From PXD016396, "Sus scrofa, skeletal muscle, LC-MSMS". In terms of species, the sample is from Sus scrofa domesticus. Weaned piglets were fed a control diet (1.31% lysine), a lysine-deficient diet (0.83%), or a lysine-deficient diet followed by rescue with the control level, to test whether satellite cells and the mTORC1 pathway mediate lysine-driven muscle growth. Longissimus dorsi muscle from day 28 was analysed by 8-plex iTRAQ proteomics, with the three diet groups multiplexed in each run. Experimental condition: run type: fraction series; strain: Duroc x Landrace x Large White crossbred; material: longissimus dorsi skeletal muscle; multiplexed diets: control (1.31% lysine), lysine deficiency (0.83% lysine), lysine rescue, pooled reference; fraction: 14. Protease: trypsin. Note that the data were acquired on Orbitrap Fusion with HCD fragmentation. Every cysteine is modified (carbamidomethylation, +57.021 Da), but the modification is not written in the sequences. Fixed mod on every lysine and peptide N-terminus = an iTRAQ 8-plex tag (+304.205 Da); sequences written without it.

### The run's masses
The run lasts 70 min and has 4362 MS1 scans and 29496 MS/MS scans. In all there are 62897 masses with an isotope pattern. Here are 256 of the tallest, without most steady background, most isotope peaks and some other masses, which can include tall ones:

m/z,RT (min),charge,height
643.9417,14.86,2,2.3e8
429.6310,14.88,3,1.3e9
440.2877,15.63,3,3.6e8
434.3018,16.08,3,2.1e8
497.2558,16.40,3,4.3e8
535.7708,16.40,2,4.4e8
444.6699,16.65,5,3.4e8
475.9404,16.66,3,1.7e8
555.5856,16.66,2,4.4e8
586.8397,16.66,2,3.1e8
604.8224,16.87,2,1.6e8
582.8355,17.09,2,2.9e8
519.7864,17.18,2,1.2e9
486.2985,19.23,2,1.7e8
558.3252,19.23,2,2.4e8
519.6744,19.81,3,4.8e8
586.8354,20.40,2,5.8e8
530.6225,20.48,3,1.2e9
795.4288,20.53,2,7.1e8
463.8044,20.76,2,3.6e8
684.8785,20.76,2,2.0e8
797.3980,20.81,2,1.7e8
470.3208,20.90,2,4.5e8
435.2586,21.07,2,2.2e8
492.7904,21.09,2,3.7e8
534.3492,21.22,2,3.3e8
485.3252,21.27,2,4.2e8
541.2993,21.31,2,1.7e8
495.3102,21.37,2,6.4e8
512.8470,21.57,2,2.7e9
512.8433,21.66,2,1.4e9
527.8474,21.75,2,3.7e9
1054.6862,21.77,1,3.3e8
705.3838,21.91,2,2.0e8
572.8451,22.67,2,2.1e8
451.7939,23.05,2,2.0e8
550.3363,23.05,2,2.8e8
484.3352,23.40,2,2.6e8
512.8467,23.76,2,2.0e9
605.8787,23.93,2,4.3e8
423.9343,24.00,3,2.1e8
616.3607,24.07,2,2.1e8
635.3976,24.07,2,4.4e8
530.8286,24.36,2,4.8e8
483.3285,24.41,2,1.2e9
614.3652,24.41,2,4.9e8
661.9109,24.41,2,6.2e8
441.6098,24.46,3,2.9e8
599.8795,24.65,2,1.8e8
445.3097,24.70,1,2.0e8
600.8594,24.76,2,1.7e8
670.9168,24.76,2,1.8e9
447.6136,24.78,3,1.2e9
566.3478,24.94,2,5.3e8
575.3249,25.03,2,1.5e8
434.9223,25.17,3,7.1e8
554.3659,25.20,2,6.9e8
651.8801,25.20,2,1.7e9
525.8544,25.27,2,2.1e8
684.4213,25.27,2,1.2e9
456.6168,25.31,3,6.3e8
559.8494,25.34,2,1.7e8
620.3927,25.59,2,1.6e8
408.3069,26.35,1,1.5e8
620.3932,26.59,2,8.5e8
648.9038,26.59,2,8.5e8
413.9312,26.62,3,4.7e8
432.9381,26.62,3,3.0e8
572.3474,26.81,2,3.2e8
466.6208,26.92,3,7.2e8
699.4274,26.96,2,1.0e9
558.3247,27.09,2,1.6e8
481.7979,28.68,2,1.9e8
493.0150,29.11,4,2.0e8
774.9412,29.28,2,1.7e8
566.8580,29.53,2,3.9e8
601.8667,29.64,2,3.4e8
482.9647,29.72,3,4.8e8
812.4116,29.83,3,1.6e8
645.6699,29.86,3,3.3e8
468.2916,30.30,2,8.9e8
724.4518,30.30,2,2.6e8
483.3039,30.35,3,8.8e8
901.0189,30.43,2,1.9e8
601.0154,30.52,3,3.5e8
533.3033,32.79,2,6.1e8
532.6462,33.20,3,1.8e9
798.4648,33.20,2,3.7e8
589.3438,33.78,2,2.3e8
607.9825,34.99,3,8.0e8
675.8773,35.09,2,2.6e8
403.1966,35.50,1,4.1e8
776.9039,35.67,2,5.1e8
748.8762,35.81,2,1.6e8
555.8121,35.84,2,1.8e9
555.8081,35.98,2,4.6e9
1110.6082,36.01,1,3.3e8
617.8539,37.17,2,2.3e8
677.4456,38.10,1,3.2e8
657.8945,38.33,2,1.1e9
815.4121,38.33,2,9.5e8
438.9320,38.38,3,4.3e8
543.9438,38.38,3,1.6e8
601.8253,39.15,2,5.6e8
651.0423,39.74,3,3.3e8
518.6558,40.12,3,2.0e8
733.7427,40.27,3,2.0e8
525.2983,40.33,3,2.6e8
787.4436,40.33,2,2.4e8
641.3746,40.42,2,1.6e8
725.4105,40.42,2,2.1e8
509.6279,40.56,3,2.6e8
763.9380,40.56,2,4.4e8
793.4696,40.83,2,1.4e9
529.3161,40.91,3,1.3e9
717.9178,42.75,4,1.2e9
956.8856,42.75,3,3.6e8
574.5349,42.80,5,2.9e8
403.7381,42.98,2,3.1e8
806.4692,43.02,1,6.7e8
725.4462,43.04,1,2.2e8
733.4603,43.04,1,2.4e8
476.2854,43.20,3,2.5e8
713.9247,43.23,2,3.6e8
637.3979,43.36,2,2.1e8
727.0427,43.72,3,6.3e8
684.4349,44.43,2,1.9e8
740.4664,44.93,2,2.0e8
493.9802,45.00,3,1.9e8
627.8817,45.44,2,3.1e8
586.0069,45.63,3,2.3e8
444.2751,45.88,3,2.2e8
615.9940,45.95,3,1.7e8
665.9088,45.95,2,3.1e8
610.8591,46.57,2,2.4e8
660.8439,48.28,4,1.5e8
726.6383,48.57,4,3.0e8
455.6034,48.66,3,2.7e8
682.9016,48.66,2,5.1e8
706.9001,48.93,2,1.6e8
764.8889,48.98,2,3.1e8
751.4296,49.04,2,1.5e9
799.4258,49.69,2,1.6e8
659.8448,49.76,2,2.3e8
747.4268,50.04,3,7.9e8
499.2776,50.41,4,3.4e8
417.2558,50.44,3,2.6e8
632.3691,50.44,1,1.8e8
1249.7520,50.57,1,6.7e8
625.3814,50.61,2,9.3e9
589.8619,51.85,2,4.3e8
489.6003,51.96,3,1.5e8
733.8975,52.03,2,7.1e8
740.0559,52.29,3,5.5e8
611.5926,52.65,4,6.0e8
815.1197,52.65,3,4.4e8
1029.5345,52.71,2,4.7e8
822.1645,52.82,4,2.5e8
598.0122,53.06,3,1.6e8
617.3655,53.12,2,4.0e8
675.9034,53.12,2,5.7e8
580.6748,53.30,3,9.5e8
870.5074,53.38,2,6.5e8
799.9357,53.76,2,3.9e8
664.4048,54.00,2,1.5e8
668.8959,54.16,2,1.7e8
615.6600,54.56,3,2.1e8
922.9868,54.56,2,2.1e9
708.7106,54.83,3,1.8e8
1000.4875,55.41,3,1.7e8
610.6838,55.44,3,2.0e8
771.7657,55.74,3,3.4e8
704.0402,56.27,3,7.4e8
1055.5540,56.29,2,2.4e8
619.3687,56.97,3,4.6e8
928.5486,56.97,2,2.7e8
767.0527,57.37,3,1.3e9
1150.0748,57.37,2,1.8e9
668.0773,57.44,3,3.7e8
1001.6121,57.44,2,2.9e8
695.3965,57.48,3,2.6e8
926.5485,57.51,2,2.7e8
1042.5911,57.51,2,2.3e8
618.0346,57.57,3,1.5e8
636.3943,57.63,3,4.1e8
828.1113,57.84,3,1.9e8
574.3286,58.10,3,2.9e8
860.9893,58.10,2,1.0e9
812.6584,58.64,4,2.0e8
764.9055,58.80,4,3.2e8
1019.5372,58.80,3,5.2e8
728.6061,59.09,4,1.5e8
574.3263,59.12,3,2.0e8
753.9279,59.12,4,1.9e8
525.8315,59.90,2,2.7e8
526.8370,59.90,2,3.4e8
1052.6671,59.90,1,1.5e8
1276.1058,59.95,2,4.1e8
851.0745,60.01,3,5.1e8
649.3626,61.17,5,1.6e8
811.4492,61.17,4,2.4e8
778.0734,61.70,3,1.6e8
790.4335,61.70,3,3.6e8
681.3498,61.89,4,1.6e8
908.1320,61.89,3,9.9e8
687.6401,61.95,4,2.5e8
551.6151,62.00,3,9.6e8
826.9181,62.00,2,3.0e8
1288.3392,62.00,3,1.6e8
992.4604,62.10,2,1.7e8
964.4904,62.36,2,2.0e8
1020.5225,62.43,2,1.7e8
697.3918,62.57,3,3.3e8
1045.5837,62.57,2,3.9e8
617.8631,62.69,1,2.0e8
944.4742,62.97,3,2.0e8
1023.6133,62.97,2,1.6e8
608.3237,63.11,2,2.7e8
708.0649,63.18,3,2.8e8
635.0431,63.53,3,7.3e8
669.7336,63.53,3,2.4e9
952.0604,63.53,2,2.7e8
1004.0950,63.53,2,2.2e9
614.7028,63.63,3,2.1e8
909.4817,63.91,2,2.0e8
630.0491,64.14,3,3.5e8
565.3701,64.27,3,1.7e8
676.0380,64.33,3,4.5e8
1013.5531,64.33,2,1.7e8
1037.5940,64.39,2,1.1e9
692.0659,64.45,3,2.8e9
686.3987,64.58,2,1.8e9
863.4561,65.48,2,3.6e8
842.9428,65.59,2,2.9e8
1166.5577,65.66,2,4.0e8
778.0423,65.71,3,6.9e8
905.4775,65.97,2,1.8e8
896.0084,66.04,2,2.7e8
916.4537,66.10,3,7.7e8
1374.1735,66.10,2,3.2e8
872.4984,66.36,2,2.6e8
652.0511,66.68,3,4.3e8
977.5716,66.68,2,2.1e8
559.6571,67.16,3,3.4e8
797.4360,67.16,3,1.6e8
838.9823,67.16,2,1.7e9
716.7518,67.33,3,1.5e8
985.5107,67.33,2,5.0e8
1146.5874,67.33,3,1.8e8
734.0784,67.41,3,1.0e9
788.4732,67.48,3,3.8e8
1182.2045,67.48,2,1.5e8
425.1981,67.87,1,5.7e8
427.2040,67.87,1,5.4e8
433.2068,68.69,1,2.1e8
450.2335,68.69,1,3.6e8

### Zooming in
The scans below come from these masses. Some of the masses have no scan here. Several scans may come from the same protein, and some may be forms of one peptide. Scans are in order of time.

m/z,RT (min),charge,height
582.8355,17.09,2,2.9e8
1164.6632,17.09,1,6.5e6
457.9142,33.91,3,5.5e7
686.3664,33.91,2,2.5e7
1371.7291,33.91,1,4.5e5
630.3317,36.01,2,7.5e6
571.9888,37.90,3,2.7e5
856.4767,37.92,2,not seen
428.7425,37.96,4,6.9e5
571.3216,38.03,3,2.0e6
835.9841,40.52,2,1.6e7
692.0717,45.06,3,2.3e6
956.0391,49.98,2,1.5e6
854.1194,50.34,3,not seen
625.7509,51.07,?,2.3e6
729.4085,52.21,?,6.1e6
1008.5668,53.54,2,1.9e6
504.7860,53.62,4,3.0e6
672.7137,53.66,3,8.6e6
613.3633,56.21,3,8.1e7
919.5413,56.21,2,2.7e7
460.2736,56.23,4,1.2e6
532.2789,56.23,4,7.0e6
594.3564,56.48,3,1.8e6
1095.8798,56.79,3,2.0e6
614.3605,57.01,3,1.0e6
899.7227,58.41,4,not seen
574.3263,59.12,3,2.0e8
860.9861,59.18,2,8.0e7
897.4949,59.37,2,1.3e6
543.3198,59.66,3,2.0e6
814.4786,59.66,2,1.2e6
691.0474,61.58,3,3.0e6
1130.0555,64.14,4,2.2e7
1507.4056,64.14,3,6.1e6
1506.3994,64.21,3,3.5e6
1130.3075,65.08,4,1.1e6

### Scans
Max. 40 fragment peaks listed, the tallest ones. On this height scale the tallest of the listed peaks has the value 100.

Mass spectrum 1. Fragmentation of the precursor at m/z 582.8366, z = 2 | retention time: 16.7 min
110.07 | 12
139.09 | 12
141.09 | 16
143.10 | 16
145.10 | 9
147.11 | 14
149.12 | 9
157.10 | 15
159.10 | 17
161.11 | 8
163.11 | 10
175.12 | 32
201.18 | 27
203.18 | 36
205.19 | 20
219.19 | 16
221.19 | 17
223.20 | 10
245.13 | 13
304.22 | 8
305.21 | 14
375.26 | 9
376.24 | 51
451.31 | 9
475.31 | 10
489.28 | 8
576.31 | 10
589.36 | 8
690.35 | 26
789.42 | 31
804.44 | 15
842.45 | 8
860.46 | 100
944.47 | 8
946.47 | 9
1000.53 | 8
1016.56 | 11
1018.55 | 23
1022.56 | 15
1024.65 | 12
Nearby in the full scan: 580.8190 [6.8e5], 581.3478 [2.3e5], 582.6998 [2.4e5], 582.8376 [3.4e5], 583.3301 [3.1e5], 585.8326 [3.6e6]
ID: AVNSAGVSR - confident
From: Myomesin 2 (MYOM2, A0A8D1E6J6)
Ion assignments:
- y1, 175.12
- y2-NH3, 245.13
- b1, 376.24
- b2, 475.31
- y5, 489.28
- y6, 576.31
- b3, 589.36
- y7, 690.35
- y8, 789.42
- b6, 804.44

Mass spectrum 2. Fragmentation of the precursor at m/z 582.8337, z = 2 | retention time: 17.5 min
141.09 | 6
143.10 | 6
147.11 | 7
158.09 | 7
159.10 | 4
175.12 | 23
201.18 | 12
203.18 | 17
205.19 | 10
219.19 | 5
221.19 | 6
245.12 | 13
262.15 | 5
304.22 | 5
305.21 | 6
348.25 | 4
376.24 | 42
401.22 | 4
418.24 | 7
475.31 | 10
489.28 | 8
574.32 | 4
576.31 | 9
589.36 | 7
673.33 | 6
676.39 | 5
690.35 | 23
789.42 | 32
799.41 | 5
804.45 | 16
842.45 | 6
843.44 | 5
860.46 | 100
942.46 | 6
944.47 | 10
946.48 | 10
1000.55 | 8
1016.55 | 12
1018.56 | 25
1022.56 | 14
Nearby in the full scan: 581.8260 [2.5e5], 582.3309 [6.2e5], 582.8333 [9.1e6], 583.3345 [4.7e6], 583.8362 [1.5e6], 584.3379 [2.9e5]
Same precursor as scan 1. Recurring here: scan 1's b2, b3, b6, y1, y5, y6, y7 and y8.
ID: AVNSAGVSR - confident
From: Myomesin 2 (MYOM2, A0A8D1E6J6)
Ion assignments:
- y1-NH3, 158.09
- y1, 175.12
- y2-NH3, 245.12
- y2, 262.15
- y4-NH3, 401.22
- y4, 418.24
- b2, 475.31
- y5, 489.28
- precursor-NH3(2+), 574.32
- y6, 576.31
- b3, 589.36
- y7-NH3, 673.33
- b4, 676.39
- y7, 690.35
- y8, 789.42
- b6, 804.45

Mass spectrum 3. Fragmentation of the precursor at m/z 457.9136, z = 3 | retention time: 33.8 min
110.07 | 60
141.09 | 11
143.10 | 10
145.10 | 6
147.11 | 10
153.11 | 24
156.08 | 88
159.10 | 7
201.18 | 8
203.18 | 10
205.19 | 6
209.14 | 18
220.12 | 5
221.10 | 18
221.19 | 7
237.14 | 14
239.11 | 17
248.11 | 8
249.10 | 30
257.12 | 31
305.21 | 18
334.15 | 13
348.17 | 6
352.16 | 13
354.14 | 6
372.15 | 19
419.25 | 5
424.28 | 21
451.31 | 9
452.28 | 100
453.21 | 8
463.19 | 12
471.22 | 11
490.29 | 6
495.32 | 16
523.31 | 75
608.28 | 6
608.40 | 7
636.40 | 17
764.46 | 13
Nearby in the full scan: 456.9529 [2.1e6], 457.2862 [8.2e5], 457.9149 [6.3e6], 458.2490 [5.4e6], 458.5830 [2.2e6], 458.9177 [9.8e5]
ID: FALQHVDTH - confident
From: Myomesin 2 (MYOM2, A0A8D1E6J6)
Ion assignments:
- H immonium, 110.07
- y1, 156.08
- HV-CO internal, 209.14
- HV internal, 237.14
- y2-H2O, 239.11
- y2, 257.12
- HVD internal, 352.16
- y3-H2O, 354.14
- y3, 372.15
- a1, 424.28
- b1, 452.28
- y4-H2O, 453.21
- y4, 471.22
- a2, 495.32
- b2, 523.31
- y5, 608.28
- a3, 608.40
- b3, 636.40
- b4, 764.46

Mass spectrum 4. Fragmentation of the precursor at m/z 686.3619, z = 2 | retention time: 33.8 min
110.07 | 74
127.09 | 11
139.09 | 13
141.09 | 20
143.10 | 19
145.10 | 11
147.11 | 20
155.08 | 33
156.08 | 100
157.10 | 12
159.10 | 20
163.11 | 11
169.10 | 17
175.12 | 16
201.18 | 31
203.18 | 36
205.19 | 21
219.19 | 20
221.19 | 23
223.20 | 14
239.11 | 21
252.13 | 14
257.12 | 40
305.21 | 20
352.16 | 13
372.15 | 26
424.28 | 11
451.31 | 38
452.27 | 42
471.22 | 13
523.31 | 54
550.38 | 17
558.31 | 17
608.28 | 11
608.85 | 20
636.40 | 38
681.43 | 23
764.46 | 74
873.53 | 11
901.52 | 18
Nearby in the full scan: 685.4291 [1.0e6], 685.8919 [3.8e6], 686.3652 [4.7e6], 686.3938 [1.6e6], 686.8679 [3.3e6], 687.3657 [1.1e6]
Same neutral mass as scan 3, at another charge and at about the same time. Recurring here: that scan's b2, b3, b4, y1, y2, y3, y4 and y5.
ID: FALQHVDTH - confident
From: Myomesin 2 (MYOM2, A0A8D1E6J6)
Ion assignments:
- H immonium, 110.07
- y1, 156.08
- y2-H2O, 239.11
- y2, 257.12
- HVD internal, 352.16
- y3, 372.15
- a1, 424.28
- b1, 452.27
- y4, 471.22
- b2, 523.31
- b7(2+), 558.31
- y5, 608.28
- b3, 636.40
- b4, 764.46
- a5, 873.53
- b5, 901.52

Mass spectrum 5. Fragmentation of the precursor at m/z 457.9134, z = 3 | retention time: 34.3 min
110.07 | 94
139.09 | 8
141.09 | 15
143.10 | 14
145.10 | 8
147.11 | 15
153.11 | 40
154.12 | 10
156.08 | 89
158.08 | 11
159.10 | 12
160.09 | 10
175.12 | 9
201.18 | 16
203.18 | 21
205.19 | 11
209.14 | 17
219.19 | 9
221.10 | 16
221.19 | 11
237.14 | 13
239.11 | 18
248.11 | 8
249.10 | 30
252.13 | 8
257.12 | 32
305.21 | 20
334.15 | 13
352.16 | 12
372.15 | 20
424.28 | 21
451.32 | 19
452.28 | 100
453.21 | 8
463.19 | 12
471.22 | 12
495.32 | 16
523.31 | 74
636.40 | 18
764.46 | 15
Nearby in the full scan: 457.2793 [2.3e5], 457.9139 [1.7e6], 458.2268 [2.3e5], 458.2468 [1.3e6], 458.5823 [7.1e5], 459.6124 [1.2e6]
Same precursor as scan 3. Recurring here: that scan's b1, b2, b3, b4, y1, y2, y3 and y4.
ID: FALQHVDTH - confident
From: Myomesin 2 (MYOM2, A0A8D1E6J6)
Ion assignments:
- H immonium, 110.07
- y1, 156.08
- HV-CO internal, 209.14
- HV internal, 237.14
- y2-H2O, 239.11
- y2, 257.12
- HVD internal, 352.16
- y3, 372.15
- a1, 424.28
- b1, 452.28
- y4-H2O, 453.21
- y4, 471.22
- a2, 495.32
- b2, 523.31
- b3, 636.40
- b4, 764.46

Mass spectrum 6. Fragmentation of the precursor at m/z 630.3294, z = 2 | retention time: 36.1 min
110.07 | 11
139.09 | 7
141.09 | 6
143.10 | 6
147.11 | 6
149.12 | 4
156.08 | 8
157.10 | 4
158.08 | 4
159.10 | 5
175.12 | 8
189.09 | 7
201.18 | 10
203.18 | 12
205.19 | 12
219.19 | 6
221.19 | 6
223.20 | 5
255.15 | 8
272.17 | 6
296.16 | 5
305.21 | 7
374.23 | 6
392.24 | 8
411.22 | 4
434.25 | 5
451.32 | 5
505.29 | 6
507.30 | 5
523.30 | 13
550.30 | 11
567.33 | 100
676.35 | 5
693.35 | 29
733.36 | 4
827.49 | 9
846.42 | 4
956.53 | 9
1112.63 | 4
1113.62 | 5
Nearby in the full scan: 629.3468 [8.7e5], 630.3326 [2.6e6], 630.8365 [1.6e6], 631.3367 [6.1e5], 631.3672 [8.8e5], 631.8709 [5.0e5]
ID: SWDPPTPR - probable
From: Myomesin 2 (MYOM2, A0A8D1E6J6)
Ion assignments:
- y1, 175.12
- y2-NH3, 255.15
- y2, 272.17
- PPT internal, 296.16
- y5-NH3, 550.30
- y5, 567.33
- b3, 693.35

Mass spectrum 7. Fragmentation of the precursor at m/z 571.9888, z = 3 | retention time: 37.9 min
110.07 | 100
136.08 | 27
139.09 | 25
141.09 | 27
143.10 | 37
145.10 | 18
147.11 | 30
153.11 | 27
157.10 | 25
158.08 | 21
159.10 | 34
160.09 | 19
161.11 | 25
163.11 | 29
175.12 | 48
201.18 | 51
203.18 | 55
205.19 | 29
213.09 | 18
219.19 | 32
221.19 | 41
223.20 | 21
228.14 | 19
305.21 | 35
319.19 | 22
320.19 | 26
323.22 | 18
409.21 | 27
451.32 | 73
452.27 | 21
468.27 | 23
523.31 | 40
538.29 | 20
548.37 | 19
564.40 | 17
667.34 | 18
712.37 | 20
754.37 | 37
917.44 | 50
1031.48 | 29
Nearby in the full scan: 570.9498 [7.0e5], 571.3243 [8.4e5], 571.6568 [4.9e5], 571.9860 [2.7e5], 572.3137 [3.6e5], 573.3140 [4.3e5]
ID: FALQHVDTHALR via the M+2 peak - unlikely
From: Myomesin 2 (MYOM2, A0A8D1E6J6), if the peptide is right
Ion assignments:
- H immonium, 110.07
- y1, 175.12
- b2, 523.31
- y6, 712.37

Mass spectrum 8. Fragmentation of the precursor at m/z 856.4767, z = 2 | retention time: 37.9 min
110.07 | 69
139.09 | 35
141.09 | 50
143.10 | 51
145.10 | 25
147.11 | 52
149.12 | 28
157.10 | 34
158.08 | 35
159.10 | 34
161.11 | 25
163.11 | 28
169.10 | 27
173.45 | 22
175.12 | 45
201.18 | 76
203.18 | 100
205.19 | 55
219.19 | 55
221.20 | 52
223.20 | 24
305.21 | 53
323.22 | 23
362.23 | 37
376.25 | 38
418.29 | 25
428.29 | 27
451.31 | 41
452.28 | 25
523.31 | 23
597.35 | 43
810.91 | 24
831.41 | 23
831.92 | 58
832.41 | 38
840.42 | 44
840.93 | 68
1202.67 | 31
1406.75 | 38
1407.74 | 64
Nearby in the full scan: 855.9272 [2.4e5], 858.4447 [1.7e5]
Relative to scan 3, the neutral mass is about 340.22 Da heavier. Shared peaks include scan 3's b1 and b2. Shifted by that mass: scan 3's y2 to 597.35 (y5 here).
ID: FALQHVDTHALR - probable
From: Myomesin 2 (MYOM2, A0A8D1E6J6)
Ion assignments:
- H immonium, 110.07
- y1, 175.12
- b1, 452.28
- b2, 523.31
- y5, 597.35
- b10-H2O, 1406.75
- b10-NH3, 1407.74

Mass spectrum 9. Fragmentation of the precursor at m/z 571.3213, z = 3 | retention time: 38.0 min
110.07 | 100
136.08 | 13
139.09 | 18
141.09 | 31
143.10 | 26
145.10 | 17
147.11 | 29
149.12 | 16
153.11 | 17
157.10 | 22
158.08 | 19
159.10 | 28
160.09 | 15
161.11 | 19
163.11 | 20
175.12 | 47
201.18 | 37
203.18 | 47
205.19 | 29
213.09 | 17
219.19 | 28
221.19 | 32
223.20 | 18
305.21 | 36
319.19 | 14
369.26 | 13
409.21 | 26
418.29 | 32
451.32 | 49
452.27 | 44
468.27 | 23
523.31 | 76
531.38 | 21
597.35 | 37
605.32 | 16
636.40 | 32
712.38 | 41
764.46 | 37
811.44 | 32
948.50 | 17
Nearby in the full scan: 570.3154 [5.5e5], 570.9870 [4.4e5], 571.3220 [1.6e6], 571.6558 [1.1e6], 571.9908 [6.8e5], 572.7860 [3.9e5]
The same neutral mass as scan 8, in a different charge state and at about the same time. Recurring here: scan 8's b1, b2, y1 and y5.
ID: FALQHVDTHALR - confident
From: Myomesin 2 (MYOM2, A0A8D1E6J6)
Ion assignments:
- H immonium, 110.07
- y1, 175.12
- b1, 452.27
- b2, 523.31
- y5, 597.35
- b3, 636.40
- y6, 712.38
- b4, 764.46
- y7, 811.44
- y8, 948.50

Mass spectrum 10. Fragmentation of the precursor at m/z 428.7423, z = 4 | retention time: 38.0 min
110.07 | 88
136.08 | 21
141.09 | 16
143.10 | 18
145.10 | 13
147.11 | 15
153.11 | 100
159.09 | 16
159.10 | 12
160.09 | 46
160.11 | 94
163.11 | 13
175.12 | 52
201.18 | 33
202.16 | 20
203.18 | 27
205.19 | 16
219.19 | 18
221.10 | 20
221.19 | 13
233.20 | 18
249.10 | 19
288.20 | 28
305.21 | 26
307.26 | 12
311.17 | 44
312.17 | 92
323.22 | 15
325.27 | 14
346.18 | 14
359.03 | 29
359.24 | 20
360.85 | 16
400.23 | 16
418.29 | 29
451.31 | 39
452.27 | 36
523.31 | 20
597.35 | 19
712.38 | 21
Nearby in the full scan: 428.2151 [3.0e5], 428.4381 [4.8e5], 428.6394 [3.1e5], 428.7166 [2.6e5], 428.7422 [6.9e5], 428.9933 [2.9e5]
The same neutral mass as scan 8, in a different charge state and at about the same time. The peaks in common include scan 8's b2, y1 and y5.
ID: FALQHVDTHALR - confident
From: Myomesin 2 (MYOM2, A0A8D1E6J6)
Ion assignments:
- H immonium, 110.07
- y1, 175.12
- y2, 288.20
- y3, 359.24
- b2, 523.31
- y5, 597.35
- y6, 712.38

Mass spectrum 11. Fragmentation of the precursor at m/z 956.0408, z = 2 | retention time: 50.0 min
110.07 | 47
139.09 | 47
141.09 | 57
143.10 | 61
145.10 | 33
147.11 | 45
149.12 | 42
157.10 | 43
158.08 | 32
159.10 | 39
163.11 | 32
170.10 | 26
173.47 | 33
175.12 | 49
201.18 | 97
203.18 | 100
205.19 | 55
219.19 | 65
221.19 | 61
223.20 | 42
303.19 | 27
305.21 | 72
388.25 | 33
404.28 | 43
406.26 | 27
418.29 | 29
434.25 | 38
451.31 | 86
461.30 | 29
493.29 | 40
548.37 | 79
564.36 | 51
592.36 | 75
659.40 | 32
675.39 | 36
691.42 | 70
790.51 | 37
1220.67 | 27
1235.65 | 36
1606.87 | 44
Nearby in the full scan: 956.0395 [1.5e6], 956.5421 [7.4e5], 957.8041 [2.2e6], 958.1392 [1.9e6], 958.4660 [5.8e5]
ID: TSVVVQW(ox)DQPK - likely
From: Myomesin 2 (MYOM2, A0A8D1E6J6), if the peptide is right
Ion assignments:
- cleaved tag, 305.21
- b1, 406.26
- y1, 451.31
- b2, 493.29
- y2, 548.37
- a3, 564.36
- b3, 592.36
- y3-NH3, 659.40
- b4, 691.42
- b8, 1235.65

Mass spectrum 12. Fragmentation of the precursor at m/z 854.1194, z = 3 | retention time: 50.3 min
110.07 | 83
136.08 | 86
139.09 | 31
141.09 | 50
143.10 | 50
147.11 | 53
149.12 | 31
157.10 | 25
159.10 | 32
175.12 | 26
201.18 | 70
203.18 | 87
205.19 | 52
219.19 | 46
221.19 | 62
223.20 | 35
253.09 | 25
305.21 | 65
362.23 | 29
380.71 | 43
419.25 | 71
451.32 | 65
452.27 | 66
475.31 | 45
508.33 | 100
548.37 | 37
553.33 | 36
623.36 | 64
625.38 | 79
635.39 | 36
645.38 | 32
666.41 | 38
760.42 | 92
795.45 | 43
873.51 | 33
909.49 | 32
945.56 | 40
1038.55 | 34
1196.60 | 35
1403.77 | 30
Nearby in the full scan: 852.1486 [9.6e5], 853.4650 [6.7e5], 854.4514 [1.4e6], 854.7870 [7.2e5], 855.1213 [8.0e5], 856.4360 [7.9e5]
ID: FTIENEGTYTVQIHDGK - confident
From: Myomesin 2 (MYOM2, A0A8D1E6J6)
Ion assignments:
- H immonium, 110.07
- Y immonium, 136.08
- HD internal, 253.09
- y4(2+), 380.71
- y1, 451.32
- y2, 508.33
- b2, 553.33
- y3, 623.36
- b3, 666.41
- y4, 760.42
- b4, 795.45
- y5, 873.51
- b5, 909.49
- b8, 1196.60

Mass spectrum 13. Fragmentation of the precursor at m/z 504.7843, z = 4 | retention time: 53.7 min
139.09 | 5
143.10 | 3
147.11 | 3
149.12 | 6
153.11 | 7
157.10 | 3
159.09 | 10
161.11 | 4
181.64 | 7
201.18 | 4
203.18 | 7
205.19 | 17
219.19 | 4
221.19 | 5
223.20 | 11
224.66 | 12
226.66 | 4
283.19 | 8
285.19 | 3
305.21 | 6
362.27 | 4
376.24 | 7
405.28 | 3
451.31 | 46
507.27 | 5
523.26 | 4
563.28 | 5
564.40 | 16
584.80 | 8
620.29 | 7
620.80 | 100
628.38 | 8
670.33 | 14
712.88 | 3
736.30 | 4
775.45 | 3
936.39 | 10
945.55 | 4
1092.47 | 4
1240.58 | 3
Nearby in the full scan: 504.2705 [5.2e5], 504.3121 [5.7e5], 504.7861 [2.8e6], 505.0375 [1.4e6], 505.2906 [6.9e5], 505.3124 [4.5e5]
ID: AEWYRDDVLLK - confident
From: Myomesin 2 (MYOM2, A0A8D1E6J6)
Ion assignments:
- W immonium, 159.09
- b1, 376.24
- y1, 451.31
- b6(2+), 563.28
- y2, 564.40
- b7(2+), 620.80
- b8(2+), 670.33
- b7, 1240.58

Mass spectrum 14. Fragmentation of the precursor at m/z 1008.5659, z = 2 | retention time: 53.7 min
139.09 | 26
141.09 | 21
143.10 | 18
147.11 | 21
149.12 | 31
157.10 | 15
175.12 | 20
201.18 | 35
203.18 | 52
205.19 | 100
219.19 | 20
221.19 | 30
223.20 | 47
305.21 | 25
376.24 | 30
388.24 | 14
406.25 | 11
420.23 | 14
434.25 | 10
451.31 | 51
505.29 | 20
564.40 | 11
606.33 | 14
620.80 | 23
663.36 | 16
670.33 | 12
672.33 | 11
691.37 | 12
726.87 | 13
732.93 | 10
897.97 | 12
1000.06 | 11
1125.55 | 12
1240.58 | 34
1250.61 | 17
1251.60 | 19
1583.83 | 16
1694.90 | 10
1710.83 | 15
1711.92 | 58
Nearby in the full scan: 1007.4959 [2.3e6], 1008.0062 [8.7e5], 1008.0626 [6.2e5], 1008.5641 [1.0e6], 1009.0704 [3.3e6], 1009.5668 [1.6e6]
Same neutral mass as scan 13, in a different charge state and at about the same time. Recurring here: that scan's b1, b7, b7(2+), b8(2+), y1 and y2.
ID: AEWYRDDVLLK - confident
From: Myomesin 2 (MYOM2, A0A8D1E6J6)
Ion assignments:
- b1, 376.24
- y1, 451.31
- b2, 505.29
- y2, 564.40
- b7(2+), 620.80
- a3, 663.36
- b8(2+), 670.33
- b3, 691.37
- b9(2+), 726.87
- precursor-NH3(2+), 1000.06
- b6, 1125.55
- b7, 1240.58

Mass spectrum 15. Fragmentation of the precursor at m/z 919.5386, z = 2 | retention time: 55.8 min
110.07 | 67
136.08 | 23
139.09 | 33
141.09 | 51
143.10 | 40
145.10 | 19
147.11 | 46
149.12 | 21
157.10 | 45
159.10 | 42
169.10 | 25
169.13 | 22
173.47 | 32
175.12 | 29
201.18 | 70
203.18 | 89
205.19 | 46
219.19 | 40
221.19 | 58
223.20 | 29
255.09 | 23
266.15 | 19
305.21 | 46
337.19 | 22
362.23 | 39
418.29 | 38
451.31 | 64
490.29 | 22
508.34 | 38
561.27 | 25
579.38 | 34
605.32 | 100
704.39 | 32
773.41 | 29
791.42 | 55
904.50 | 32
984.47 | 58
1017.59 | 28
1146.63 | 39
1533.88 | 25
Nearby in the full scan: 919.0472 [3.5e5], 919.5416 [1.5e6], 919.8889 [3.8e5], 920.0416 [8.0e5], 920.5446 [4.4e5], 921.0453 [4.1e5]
ID: GQDVSILEIAGK - confident
From: Myomesin 2 (MYOM2, A0A8D1E6J6)
Ion assignments:
- b1, 362.23
- y1, 451.31
- b2, 490.29
- y2, 508.34
- y3, 579.38
- b3, 605.32
- b4, 704.39
- b5-H2O, 773.41
- b5, 791.42
- b6, 904.50
- b7, 1017.59
- b8, 1146.63

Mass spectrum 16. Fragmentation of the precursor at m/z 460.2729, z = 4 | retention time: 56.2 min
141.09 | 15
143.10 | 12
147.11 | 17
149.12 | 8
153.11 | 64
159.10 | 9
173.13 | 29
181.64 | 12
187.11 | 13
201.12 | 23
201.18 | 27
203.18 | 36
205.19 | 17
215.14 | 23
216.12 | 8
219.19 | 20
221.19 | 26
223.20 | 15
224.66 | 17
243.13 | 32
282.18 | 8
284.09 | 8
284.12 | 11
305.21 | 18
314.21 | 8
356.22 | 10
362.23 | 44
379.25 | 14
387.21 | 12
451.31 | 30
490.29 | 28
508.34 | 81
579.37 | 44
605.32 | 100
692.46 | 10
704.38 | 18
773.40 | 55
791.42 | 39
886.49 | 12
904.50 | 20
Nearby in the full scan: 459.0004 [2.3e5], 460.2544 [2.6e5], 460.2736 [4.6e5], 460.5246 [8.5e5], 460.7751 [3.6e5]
The same neutral mass as scan 15, in a different charge state and at about the same time. The peaks in common include that scan's b2, b3, b4, b5, b6, y1, y2 and y3.
ID: GQDVSILEIAGK - confident
From: Myomesin 2 (MYOM2, A0A8D1E6J6)
Ion assignments:
- SI-CO internal, 173.13
- VS internal, 187.11
- SI internal, 201.12
- LE-CO internal, 215.14
- LE internal, 243.13
- SIL internal, 314.21
- ILE internal, 356.22
- b1, 362.23
- y1, 451.31
- b2, 490.29
- y2, 508.34
- y3, 579.37
- b3, 605.32
- y4, 692.46
- b4, 704.38
- b5-H2O, 773.40
- b5, 791.42
- b6-H2O, 886.49
- b6, 904.50

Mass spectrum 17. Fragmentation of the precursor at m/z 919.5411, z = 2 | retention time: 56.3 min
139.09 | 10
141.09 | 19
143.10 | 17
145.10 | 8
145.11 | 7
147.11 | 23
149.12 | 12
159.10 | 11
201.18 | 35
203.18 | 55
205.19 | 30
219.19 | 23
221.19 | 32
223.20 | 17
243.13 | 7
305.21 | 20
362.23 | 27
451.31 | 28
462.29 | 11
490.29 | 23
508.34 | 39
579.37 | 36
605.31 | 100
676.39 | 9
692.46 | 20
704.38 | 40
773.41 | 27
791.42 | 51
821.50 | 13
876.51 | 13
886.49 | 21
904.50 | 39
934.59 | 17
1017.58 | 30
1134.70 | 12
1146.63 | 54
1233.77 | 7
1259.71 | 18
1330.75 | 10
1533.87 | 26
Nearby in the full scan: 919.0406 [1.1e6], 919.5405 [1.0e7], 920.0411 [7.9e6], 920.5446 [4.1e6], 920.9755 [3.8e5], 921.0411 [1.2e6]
Same precursor as scan 15 and at about the same time. Shared peaks include scan 15's b4, b5, b6, b7, b8, y1, y2 and y3.
ID: GQDVSILEIAGK - confident
From: Myomesin 2 (MYOM2, A0A8D1E6J6)
Ion assignments:
- LE internal, 243.13
- b1, 362.23
- y1, 451.31
- a2, 462.29
- b2, 490.29
- y2, 508.34
- y3, 579.37
- b3, 605.31
- a4, 676.39
- y4, 692.46
- b4, 704.38
- b5-H2O, 773.41
- b5, 791.42
- y5, 821.50
- a6, 876.51
- b6-H2O, 886.49
- b6, 904.50
- y6, 934.59
- b7, 1017.58
- y8, 1134.70
- b8, 1146.63
- y9, 1233.77
- b9, 1259.71
- b10, 1330.75

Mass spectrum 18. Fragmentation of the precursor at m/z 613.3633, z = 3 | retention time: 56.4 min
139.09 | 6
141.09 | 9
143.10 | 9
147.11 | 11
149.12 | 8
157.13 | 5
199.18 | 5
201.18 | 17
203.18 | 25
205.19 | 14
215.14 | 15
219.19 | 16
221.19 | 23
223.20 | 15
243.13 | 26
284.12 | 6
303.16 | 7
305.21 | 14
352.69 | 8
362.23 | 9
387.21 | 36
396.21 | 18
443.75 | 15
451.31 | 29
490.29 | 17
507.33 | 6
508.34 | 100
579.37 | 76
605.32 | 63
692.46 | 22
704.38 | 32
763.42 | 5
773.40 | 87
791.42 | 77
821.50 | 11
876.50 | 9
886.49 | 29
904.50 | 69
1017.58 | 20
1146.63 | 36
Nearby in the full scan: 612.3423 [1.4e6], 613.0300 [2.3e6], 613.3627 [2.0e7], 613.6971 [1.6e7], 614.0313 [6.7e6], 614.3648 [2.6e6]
Same neutral mass as scan 17, at another charge and at about the same time. Recurring here: scan 17's b6, b7, b8, y1, y2, y3, y4 and y5.
ID: GQDVSILEIAGK - confident
From: Myomesin 2 (MYOM2, A0A8D1E6J6)
Ion assignments:
- LE-CO internal, 215.14
- LE internal, 243.13
- b1, 362.23
- y1, 451.31
- b2, 490.29
- y2, 508.34
- y3, 579.37
- b3, 605.32
- y4, 692.46
- b4, 704.38
- a5, 763.42
- b5-H2O, 773.40
- b5, 791.42
- y5, 821.50
- a6, 876.50
- b6-H2O, 886.49
- b6, 904.50
- b7, 1017.58
- b8, 1146.63

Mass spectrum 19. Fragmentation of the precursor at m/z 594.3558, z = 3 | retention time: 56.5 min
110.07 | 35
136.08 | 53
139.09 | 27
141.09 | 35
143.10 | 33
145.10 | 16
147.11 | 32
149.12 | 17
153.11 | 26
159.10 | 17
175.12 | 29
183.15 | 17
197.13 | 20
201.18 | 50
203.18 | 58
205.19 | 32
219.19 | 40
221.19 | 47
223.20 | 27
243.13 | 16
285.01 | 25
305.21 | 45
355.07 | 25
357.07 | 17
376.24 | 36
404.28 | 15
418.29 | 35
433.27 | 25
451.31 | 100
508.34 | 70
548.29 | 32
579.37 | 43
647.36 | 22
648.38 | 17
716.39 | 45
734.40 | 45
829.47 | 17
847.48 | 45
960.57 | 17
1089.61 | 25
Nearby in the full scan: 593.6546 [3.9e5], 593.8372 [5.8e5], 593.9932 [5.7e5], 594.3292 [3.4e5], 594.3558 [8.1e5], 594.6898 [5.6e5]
Against scan 16, this peptide measures about 57.02 Da lighter. Shared peaks include scan 16's y1, y2 and y3. Moved by the same mass: scan 16's b2 to 433.27 (b1 here), b3 to 548.29 (b2 here), b4 to 647.36 (b3 here), b5 to 734.40 (b4 here), b6 to 847.48 (b5 here).
ID: QDVSILEIAGK - confident
From: Myomesin 2 (MYOM2, A0A8D1E6J6)
Ion assignments:
- b1, 433.27
- y1, 451.31
- y2, 508.34
- b2, 548.29
- y3, 579.37
- b3, 647.36
- b4-H2O, 716.39
- b4, 734.40
- b5-H2O, 829.47
- b5, 847.48
- b6, 960.57
- b7, 1089.61

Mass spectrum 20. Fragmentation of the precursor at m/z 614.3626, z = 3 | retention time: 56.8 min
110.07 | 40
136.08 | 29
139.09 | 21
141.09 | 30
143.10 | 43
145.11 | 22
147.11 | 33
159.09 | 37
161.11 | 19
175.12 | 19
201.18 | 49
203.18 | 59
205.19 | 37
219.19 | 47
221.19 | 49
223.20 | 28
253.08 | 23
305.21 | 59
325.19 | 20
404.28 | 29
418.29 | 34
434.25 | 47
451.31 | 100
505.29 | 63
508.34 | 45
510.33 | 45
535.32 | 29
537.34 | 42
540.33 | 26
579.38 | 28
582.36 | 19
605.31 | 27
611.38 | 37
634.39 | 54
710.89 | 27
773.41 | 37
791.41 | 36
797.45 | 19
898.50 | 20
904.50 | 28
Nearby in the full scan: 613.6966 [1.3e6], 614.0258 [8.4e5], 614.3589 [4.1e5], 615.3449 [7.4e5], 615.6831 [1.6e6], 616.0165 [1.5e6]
ID: GQDVSILEIAGK via the M+3 peak - confident
From: Myomesin 2 (MYOM2, A0A8D1E6J6)
Ion assignments:
- cleaved tag, 305.21
- y1, 451.31
- y2, 508.34
- y3, 579.38
- b3, 605.31
- b5-H2O, 773.41
- b5, 791.41
- b6, 904.50

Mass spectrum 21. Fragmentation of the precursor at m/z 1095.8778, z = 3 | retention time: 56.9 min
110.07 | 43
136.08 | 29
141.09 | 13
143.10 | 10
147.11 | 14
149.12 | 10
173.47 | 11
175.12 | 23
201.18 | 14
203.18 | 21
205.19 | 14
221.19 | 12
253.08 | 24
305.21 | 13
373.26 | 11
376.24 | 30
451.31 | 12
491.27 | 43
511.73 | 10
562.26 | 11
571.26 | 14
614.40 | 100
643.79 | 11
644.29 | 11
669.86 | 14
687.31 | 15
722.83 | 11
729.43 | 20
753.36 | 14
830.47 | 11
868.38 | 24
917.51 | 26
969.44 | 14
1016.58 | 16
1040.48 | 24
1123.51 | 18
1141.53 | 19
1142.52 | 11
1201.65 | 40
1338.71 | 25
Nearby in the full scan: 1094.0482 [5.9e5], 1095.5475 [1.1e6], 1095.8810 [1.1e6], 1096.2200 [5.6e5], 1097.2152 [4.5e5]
ID: ADFDDTATYSAVATNVHGQVSTN(deam)AAVVVR via the M+1 peak - probable
From: Myomesin 2 (MYOM2, A0A8D1E6J6)
Ion assignments:
- H immonium, 110.07
- Y immonium, 136.08
- y1, 175.12
- y3, 373.26
- b1, 376.24
- b2, 491.27
- y6, 614.40
- y13(2+), 669.86
- y7, 729.43
- b4, 753.36
- y8, 830.47
- b5, 868.38
- y9, 917.51
- b6, 969.44
- y10, 1016.58
- b7, 1040.48
- b8-H2O, 1123.51
- b8, 1141.53
- y12, 1201.65
- y13, 1338.71

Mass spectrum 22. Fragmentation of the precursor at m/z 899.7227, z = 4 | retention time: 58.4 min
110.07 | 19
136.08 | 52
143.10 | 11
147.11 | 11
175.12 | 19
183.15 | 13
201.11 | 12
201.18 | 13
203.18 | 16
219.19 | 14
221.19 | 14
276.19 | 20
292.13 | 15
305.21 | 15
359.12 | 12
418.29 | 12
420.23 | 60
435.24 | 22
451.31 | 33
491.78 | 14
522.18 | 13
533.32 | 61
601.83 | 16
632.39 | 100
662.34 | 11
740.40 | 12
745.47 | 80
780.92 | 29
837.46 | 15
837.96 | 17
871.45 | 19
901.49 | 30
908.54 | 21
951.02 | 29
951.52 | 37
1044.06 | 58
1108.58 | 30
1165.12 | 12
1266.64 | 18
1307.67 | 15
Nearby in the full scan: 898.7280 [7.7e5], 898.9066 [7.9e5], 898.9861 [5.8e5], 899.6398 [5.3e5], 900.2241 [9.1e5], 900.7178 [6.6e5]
ID: DLVIYQDDLEGEVQIPRPPTNVHASEISR via the M+1 peak - possible or DIVIYQDDLEGEVQIPRPPTNVHASEISR via the M+1 peak - possible
From: Myomesin 2 (MYOM2, A0A8D1E6J6)
Ion assignments (first sequence):
- H immonium, 110.07
- Y immonium, 136.08
- y1, 175.12
- YQ internal, 292.13
- QDD internal, 359.12
- b1, 420.23
- YQDD internal, 522.18
- b2, 533.32
- b3, 632.39
- y6, 662.34
- b4, 745.47
- y14(2+), 780.92
- y15(2+), 837.46
- y15(2+) 13C, 837.96
- y16(2+), 901.49
- b5, 908.54
- y17(2+), 951.02
- y17(2+) 13C, 951.52
- y19(2+), 1044.06
- y20(2+), 1108.58
- y21(2+), 1165.12
- b8, 1266.64
- y12, 1307.67

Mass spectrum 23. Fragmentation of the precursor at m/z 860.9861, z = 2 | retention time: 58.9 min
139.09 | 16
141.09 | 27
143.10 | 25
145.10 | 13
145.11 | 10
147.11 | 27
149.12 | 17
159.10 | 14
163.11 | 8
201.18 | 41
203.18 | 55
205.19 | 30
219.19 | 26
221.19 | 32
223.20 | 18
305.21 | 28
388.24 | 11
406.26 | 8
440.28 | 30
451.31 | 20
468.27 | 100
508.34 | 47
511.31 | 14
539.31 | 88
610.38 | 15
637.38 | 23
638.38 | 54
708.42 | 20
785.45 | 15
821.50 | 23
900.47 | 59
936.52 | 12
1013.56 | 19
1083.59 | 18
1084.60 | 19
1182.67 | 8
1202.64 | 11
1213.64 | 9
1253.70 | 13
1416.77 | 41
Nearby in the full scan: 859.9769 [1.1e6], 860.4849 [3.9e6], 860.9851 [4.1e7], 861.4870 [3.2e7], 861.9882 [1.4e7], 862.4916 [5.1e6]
ID: YAVFDLAEGK - confident
From: Myomesin 2 (MYOM2, A0A8D1E6J6)
Ion assignments:
- a1, 440.28
- y1, 451.31
- b1, 468.27
- y2, 508.34
- a2, 511.31
- b2, 539.31
- a3, 610.38
- y3, 637.38
- b3, 638.38
- y4, 708.42
- b4, 785.45
- y5, 821.50
- b5, 900.47
- y6, 936.52
- b6, 1013.56
- y7, 1083.59
- b7, 1084.60
- y8, 1182.67
- b8, 1213.64
- y9, 1253.70

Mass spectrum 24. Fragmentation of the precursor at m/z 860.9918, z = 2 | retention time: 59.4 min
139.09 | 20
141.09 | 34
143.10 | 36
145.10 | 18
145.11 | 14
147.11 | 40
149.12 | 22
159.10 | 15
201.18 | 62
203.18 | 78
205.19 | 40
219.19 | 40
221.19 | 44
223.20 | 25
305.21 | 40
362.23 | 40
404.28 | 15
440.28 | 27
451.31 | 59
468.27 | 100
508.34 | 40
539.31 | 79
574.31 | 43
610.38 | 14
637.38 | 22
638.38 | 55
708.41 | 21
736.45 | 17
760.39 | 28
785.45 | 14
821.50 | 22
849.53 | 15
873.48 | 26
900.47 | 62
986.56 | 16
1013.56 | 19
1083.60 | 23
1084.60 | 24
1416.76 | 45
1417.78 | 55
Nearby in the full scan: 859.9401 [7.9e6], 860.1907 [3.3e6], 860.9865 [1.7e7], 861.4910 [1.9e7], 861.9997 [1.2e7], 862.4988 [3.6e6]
Same precursor as scan 23 and at about the same time. The peaks in common include that scan's b6, b7, y1, y2, y3, y4, y5 and y7.
ID: YAVFDLAEGK - confident
From: Myomesin 2 (MYOM2, A0A8D1E6J6)
Ion assignments:
- a1, 440.28
- y1, 451.31
- b1, 468.27
- y2, 508.34
- b2, 539.31
- a3, 610.38
- y3, 637.38
- b3, 638.38
- y4, 708.41
- b4, 785.45
- y5, 821.50
- b5, 900.47
- b6, 1013.56
- y7, 1083.60
- b7, 1084.60

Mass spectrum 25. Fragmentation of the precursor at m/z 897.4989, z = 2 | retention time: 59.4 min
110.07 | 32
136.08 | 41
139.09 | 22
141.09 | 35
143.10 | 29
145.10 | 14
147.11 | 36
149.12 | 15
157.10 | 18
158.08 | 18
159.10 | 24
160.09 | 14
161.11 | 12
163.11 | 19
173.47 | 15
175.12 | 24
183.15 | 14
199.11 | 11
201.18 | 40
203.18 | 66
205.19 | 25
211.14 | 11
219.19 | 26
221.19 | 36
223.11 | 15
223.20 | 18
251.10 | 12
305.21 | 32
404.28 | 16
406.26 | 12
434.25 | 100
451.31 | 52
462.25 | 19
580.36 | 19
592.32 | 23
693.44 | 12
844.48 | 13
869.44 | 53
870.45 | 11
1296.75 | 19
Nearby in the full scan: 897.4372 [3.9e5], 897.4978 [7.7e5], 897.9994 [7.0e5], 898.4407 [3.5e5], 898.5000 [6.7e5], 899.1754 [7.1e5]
ID: EPLM(ox)YFIEK - confident
From: Myomesin 2 (MYOM2, A0A8D1E6J6)
Ion assignments:
- Y immonium, 136.08
- a1, 406.26
- b1, 434.25
- y1, 451.31
- y2, 580.36
- y3, 693.44
- y8-CH4SO, 1296.75

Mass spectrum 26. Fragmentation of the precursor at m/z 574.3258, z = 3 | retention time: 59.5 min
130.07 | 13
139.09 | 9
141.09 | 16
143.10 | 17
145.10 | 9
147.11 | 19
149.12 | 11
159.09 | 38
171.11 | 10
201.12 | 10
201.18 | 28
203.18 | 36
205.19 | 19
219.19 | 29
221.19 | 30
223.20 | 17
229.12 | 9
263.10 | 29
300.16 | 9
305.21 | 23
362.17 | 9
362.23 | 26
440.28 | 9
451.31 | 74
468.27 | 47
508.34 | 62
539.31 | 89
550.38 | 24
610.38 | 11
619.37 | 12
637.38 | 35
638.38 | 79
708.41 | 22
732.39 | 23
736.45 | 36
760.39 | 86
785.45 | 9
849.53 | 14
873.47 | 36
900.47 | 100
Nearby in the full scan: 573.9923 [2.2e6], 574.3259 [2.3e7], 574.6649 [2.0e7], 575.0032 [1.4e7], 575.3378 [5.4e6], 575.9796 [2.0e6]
The same neutral mass as scan 23, at another charge. Recurring here: that scan's b2, b3, b4, b5, y1, y2, y3 and y4.
ID: YAVFDLAEGK - confident
From: Myomesin 2 (MYOM2, A0A8D1E6J6)
Ion assignments:
- AV internal, 171.11
- DL-CO internal, 201.12
- DL internal, 229.12
- FD internal, 263.10
- DLA internal, 300.16
- a1, 440.28
- y1, 451.31
- b1, 468.27
- y2, 508.34
- b2, 539.31
- a3, 610.38
- y3-H2O, 619.37
- y3, 637.38
- b3, 638.38
- y4, 708.41
- b4, 785.45
- b5, 900.47

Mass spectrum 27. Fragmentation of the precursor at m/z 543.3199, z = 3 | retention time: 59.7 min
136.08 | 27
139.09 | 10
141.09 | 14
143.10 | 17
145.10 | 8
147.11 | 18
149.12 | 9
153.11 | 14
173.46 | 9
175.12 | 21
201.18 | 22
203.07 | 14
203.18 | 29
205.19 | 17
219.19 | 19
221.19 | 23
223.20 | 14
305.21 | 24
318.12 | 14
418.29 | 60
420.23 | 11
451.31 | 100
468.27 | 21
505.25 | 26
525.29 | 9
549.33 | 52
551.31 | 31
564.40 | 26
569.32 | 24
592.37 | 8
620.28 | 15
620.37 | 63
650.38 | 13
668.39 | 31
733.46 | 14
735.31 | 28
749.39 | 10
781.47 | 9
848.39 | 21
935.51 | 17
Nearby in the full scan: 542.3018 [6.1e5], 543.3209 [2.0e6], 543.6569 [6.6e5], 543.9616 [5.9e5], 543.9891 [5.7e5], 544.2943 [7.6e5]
ID: LMALSN(deam)EIK - probable
From: Myomesin 2 (MYOM2, A0A8D1E6J6)
Ion assignments:
- cleaved tag, 305.21
- b1, 418.29
- y1, 451.31
- b2, 549.33
- y2, 564.40
- a3, 592.37
- b3, 620.37
- b4, 733.46
- b6, 935.51

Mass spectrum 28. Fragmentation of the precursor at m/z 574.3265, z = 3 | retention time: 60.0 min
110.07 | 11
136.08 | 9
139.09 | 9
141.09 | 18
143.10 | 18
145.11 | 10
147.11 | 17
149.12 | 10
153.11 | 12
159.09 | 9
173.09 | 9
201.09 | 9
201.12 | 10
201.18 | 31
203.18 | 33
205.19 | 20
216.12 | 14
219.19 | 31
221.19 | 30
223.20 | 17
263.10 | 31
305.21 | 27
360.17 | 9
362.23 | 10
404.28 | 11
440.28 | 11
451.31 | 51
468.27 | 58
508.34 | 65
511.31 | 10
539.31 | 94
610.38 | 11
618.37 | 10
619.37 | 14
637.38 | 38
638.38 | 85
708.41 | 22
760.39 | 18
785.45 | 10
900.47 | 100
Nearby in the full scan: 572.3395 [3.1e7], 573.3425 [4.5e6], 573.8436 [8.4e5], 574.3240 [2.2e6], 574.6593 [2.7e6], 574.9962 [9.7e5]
Same neutral mass as scan 23, at another charge. The peaks in common include that scan's b2, b3, b4, b5, y1, y2, y3 and y4.
ID: YAVFDLAEGK - confident
From: Myomesin 2 (MYOM2, A0A8D1E6J6)
Ion assignments:
- Y immonium, 136.08
- AE-CO internal, 173.09
- AE internal, 201.09
- FD internal, 263.10
- a1, 440.28
- y1, 451.31
- b1, 468.27
- y2, 508.34
- a2, 511.31
- b2, 539.31
- a3, 610.38
- y3-H2O, 619.37
- y3, 637.38
- b3, 638.38
- y4, 708.41
- b4, 785.45
- b5, 900.47

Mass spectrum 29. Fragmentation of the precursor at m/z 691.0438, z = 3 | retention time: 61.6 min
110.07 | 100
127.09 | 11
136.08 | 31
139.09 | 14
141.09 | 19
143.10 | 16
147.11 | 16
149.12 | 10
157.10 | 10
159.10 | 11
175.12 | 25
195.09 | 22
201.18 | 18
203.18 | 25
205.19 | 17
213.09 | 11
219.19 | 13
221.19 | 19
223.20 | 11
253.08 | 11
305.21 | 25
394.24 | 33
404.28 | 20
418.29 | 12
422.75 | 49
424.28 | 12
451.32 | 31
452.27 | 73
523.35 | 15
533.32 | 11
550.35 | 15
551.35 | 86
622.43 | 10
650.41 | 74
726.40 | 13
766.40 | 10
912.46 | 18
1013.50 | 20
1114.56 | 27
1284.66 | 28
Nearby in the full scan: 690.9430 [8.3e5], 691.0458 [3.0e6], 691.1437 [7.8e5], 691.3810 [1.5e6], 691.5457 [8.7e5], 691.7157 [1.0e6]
ID: FVVHGLTTGEQYIFR - confident
From: Myomesin 2 (MYOM2, A0A8D1E6J6)
Ion assignments:
- H immonium, 110.07
- Y immonium, 136.08
- y1, 175.12
- HG internal, 195.09
- b4(2+), 394.24
- b5(2+), 422.75
- a1, 424.28
- b1, 452.27
- a2, 523.35
- b2, 551.35
- a3, 622.43
- b3, 650.41
- y5, 726.40
- y7, 912.46
- y8, 1013.50
- y9, 1114.56
- y11, 1284.66

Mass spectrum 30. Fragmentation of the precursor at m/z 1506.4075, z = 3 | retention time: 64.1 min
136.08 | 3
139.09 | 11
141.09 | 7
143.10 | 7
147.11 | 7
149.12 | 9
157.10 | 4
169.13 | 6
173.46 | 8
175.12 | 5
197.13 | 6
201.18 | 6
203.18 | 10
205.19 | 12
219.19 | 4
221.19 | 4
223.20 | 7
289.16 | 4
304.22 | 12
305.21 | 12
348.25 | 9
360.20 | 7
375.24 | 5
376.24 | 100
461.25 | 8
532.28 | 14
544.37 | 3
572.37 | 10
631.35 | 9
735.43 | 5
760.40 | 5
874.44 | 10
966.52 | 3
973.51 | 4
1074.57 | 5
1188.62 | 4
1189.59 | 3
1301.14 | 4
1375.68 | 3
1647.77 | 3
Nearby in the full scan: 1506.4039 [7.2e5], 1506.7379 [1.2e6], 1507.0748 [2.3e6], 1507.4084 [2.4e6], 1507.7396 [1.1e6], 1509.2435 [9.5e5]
ID: APVYSGSSPVSGYFVDFKEEDSGEWNTVNEVATANR - probable
From: Myomesin 2 (MYOM2, A0A8D1E6J6)
Ion assignments:
- Y immonium, 136.08
- PV-CO internal, 169.13
- y1, 175.12
- PV internal, 197.13
- y2, 289.16
- a1, 348.25
- y3, 360.20
- b1, 376.24
- y4, 461.25
- y5, 532.28
- a3, 544.37
- b3, 572.37
- y6, 631.35
- b4, 735.43
- y7, 760.40
- y8, 874.44
- b7, 966.52
- y9, 973.51
- y10, 1074.57
- y11, 1188.62
- y15, 1647.77

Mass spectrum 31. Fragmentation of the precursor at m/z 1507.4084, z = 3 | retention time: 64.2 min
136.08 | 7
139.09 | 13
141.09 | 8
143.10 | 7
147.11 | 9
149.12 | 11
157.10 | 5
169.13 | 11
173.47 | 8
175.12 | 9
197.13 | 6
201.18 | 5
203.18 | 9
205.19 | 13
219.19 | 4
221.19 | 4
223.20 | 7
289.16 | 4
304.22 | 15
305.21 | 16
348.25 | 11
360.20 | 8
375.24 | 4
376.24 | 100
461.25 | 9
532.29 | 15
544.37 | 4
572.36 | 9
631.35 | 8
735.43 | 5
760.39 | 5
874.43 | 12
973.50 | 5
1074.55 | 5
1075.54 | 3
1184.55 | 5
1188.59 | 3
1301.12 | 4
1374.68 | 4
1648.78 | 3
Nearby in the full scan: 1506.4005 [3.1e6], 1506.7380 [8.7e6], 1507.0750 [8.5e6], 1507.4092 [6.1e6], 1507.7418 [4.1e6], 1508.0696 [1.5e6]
ID: APVYSGSSPVSGYFVDFKEEDSGEWNTVNEVATANR via the M+3 peak - probable
From: Myomesin 2 (MYOM2, A0A8D1E6J6)
Ion assignments:
- Y immonium, 136.08
- PV-CO internal, 169.13
- y1, 175.12
- PV internal, 197.13
- y2, 289.16
- a1, 348.25
- y3, 360.20
- b1, 376.24
- y4, 461.25
- y5, 532.29
- a3, 544.37
- b3, 572.36
- y6, 631.35
- b4, 735.43
- y7, 760.39
- y8, 874.43
- y9, 973.50
- y10, 1074.55
- y11, 1188.59
- y12, 1374.68

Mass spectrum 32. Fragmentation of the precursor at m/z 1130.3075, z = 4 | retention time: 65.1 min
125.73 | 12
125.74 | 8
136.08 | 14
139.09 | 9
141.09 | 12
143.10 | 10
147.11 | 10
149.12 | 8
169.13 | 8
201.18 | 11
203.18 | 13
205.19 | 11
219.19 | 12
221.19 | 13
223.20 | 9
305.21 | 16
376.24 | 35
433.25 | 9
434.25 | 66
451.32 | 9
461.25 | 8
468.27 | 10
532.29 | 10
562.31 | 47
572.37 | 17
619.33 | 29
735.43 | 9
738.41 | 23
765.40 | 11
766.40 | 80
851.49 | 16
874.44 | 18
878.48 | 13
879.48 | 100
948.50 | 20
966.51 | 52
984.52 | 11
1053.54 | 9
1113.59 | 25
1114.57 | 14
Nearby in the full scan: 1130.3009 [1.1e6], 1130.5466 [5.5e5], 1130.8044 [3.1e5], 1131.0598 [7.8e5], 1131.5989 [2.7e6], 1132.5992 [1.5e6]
ID: APVYSGSSPVSGYFVDFKEEDSGEWNTVNEVATANR via the M+1 peak - probable
From: Myomesin 2 (MYOM2, A0A8D1E6J6)
Ion assignments:
- Y immonium, 136.08
- b1, 376.24
- y4, 461.25
- y5, 532.29
- b3, 572.37
- b4, 735.43
- a6, 851.49
- y8, 874.44
- b6, 879.48
- b7-H2O, 948.50
- b7, 966.51
- b8, 1053.54

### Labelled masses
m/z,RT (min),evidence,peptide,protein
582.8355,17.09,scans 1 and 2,AVNSAGVSR,MYOM2
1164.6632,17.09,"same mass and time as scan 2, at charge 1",AVNSAGVSR,MYOM2
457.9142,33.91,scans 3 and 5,FALQHVDTH,MYOM2
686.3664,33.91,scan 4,FALQHVDTH,MYOM2
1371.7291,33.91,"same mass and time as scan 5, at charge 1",FALQHVDTH,MYOM2
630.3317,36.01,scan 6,SWDPPTPR,MYOM2
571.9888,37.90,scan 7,FALQHVDTHALR via the M+2 peak (only a guess),"MYOM2, if the peptide is right"
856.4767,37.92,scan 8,FALQHVDTHALR,MYOM2
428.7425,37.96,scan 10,FALQHVDTHALR,MYOM2
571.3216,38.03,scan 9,FALQHVDTHALR,MYOM2
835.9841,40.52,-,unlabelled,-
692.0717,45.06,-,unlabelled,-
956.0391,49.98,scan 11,TSVVVQW(ox)DQPK (uncertain),"MYOM2, if the peptide is right"
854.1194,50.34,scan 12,FTIENEGTYTVQIHDGK,MYOM2
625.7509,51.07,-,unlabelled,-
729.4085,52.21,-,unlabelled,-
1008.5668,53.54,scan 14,AEWYRDDVLLK,MYOM2
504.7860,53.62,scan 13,AEWYRDDVLLK,MYOM2
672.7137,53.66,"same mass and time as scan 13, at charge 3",AEWYRDDVLLK,MYOM2
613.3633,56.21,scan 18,GQDVSILEIAGK,MYOM2
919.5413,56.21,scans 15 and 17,GQDVSILEIAGK,MYOM2
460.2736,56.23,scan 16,GQDVSILEIAGK,MYOM2
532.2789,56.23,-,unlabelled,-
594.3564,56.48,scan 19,QDVSILEIAGK,MYOM2
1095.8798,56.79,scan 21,ADFDDTATYSAVATNVHGQVSTN(deam)AAVVVR via the M+1 peak,MYOM2
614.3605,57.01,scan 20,GQDVSILEIAGK via the M+3 peak,MYOM2
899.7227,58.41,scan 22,DLVIYQDDLEGEVQIPRPPTNVHASEISR via the M+1 peak (I or L uncertain),MYOM2
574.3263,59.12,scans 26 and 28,YAVFDLAEGK,MYOM2
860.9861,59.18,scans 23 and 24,YAVFDLAEGK,MYOM2
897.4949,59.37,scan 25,EPLM(ox)YFIEK,MYOM2
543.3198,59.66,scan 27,LMALSN(deam)EIK,MYOM2
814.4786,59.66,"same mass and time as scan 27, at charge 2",LMALSN(deam)EIK,MYOM2
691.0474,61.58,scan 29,FVVHGLTTGEQYIFR,MYOM2
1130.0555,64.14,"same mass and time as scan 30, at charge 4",APVYSGSSPVSGYFVDFKEEDSGEWNTVNEVATANR,MYOM2
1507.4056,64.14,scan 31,APVYSGSSPVSGYFVDFKEEDSGEWNTVNEVATANR via the M+3 peak,MYOM2
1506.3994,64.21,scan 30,APVYSGSSPVSGYFVDFKEEDSGEWNTVNEVATANR,MYOM2
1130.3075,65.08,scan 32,APVYSGSSPVSGYFVDFKEEDSGEWNTVNEVATANR via the M+1 peak,MYOM2

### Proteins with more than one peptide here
- Scans 1, 2, 3, 4, 5, 6, 8, 9, 10, 12, 13, 14, 15, 16, 17, 18, 19, 20, 21, 22, 23, 24, 25, 26, 27, 28, 29, 30, 31 and 32: 15 peptides of Myomesin 2 (MYOM2, A0A8D1E6J6). These scans cover residues 143-154, 241-269, 336-346, 481-489, 518-546, 552-559, 562-570, 592-601, 691-705, 857-892, 1026-1034, 1102-1118 and 1229-1240 of its 1484 residues. Scans 7 and 11 may belong here too.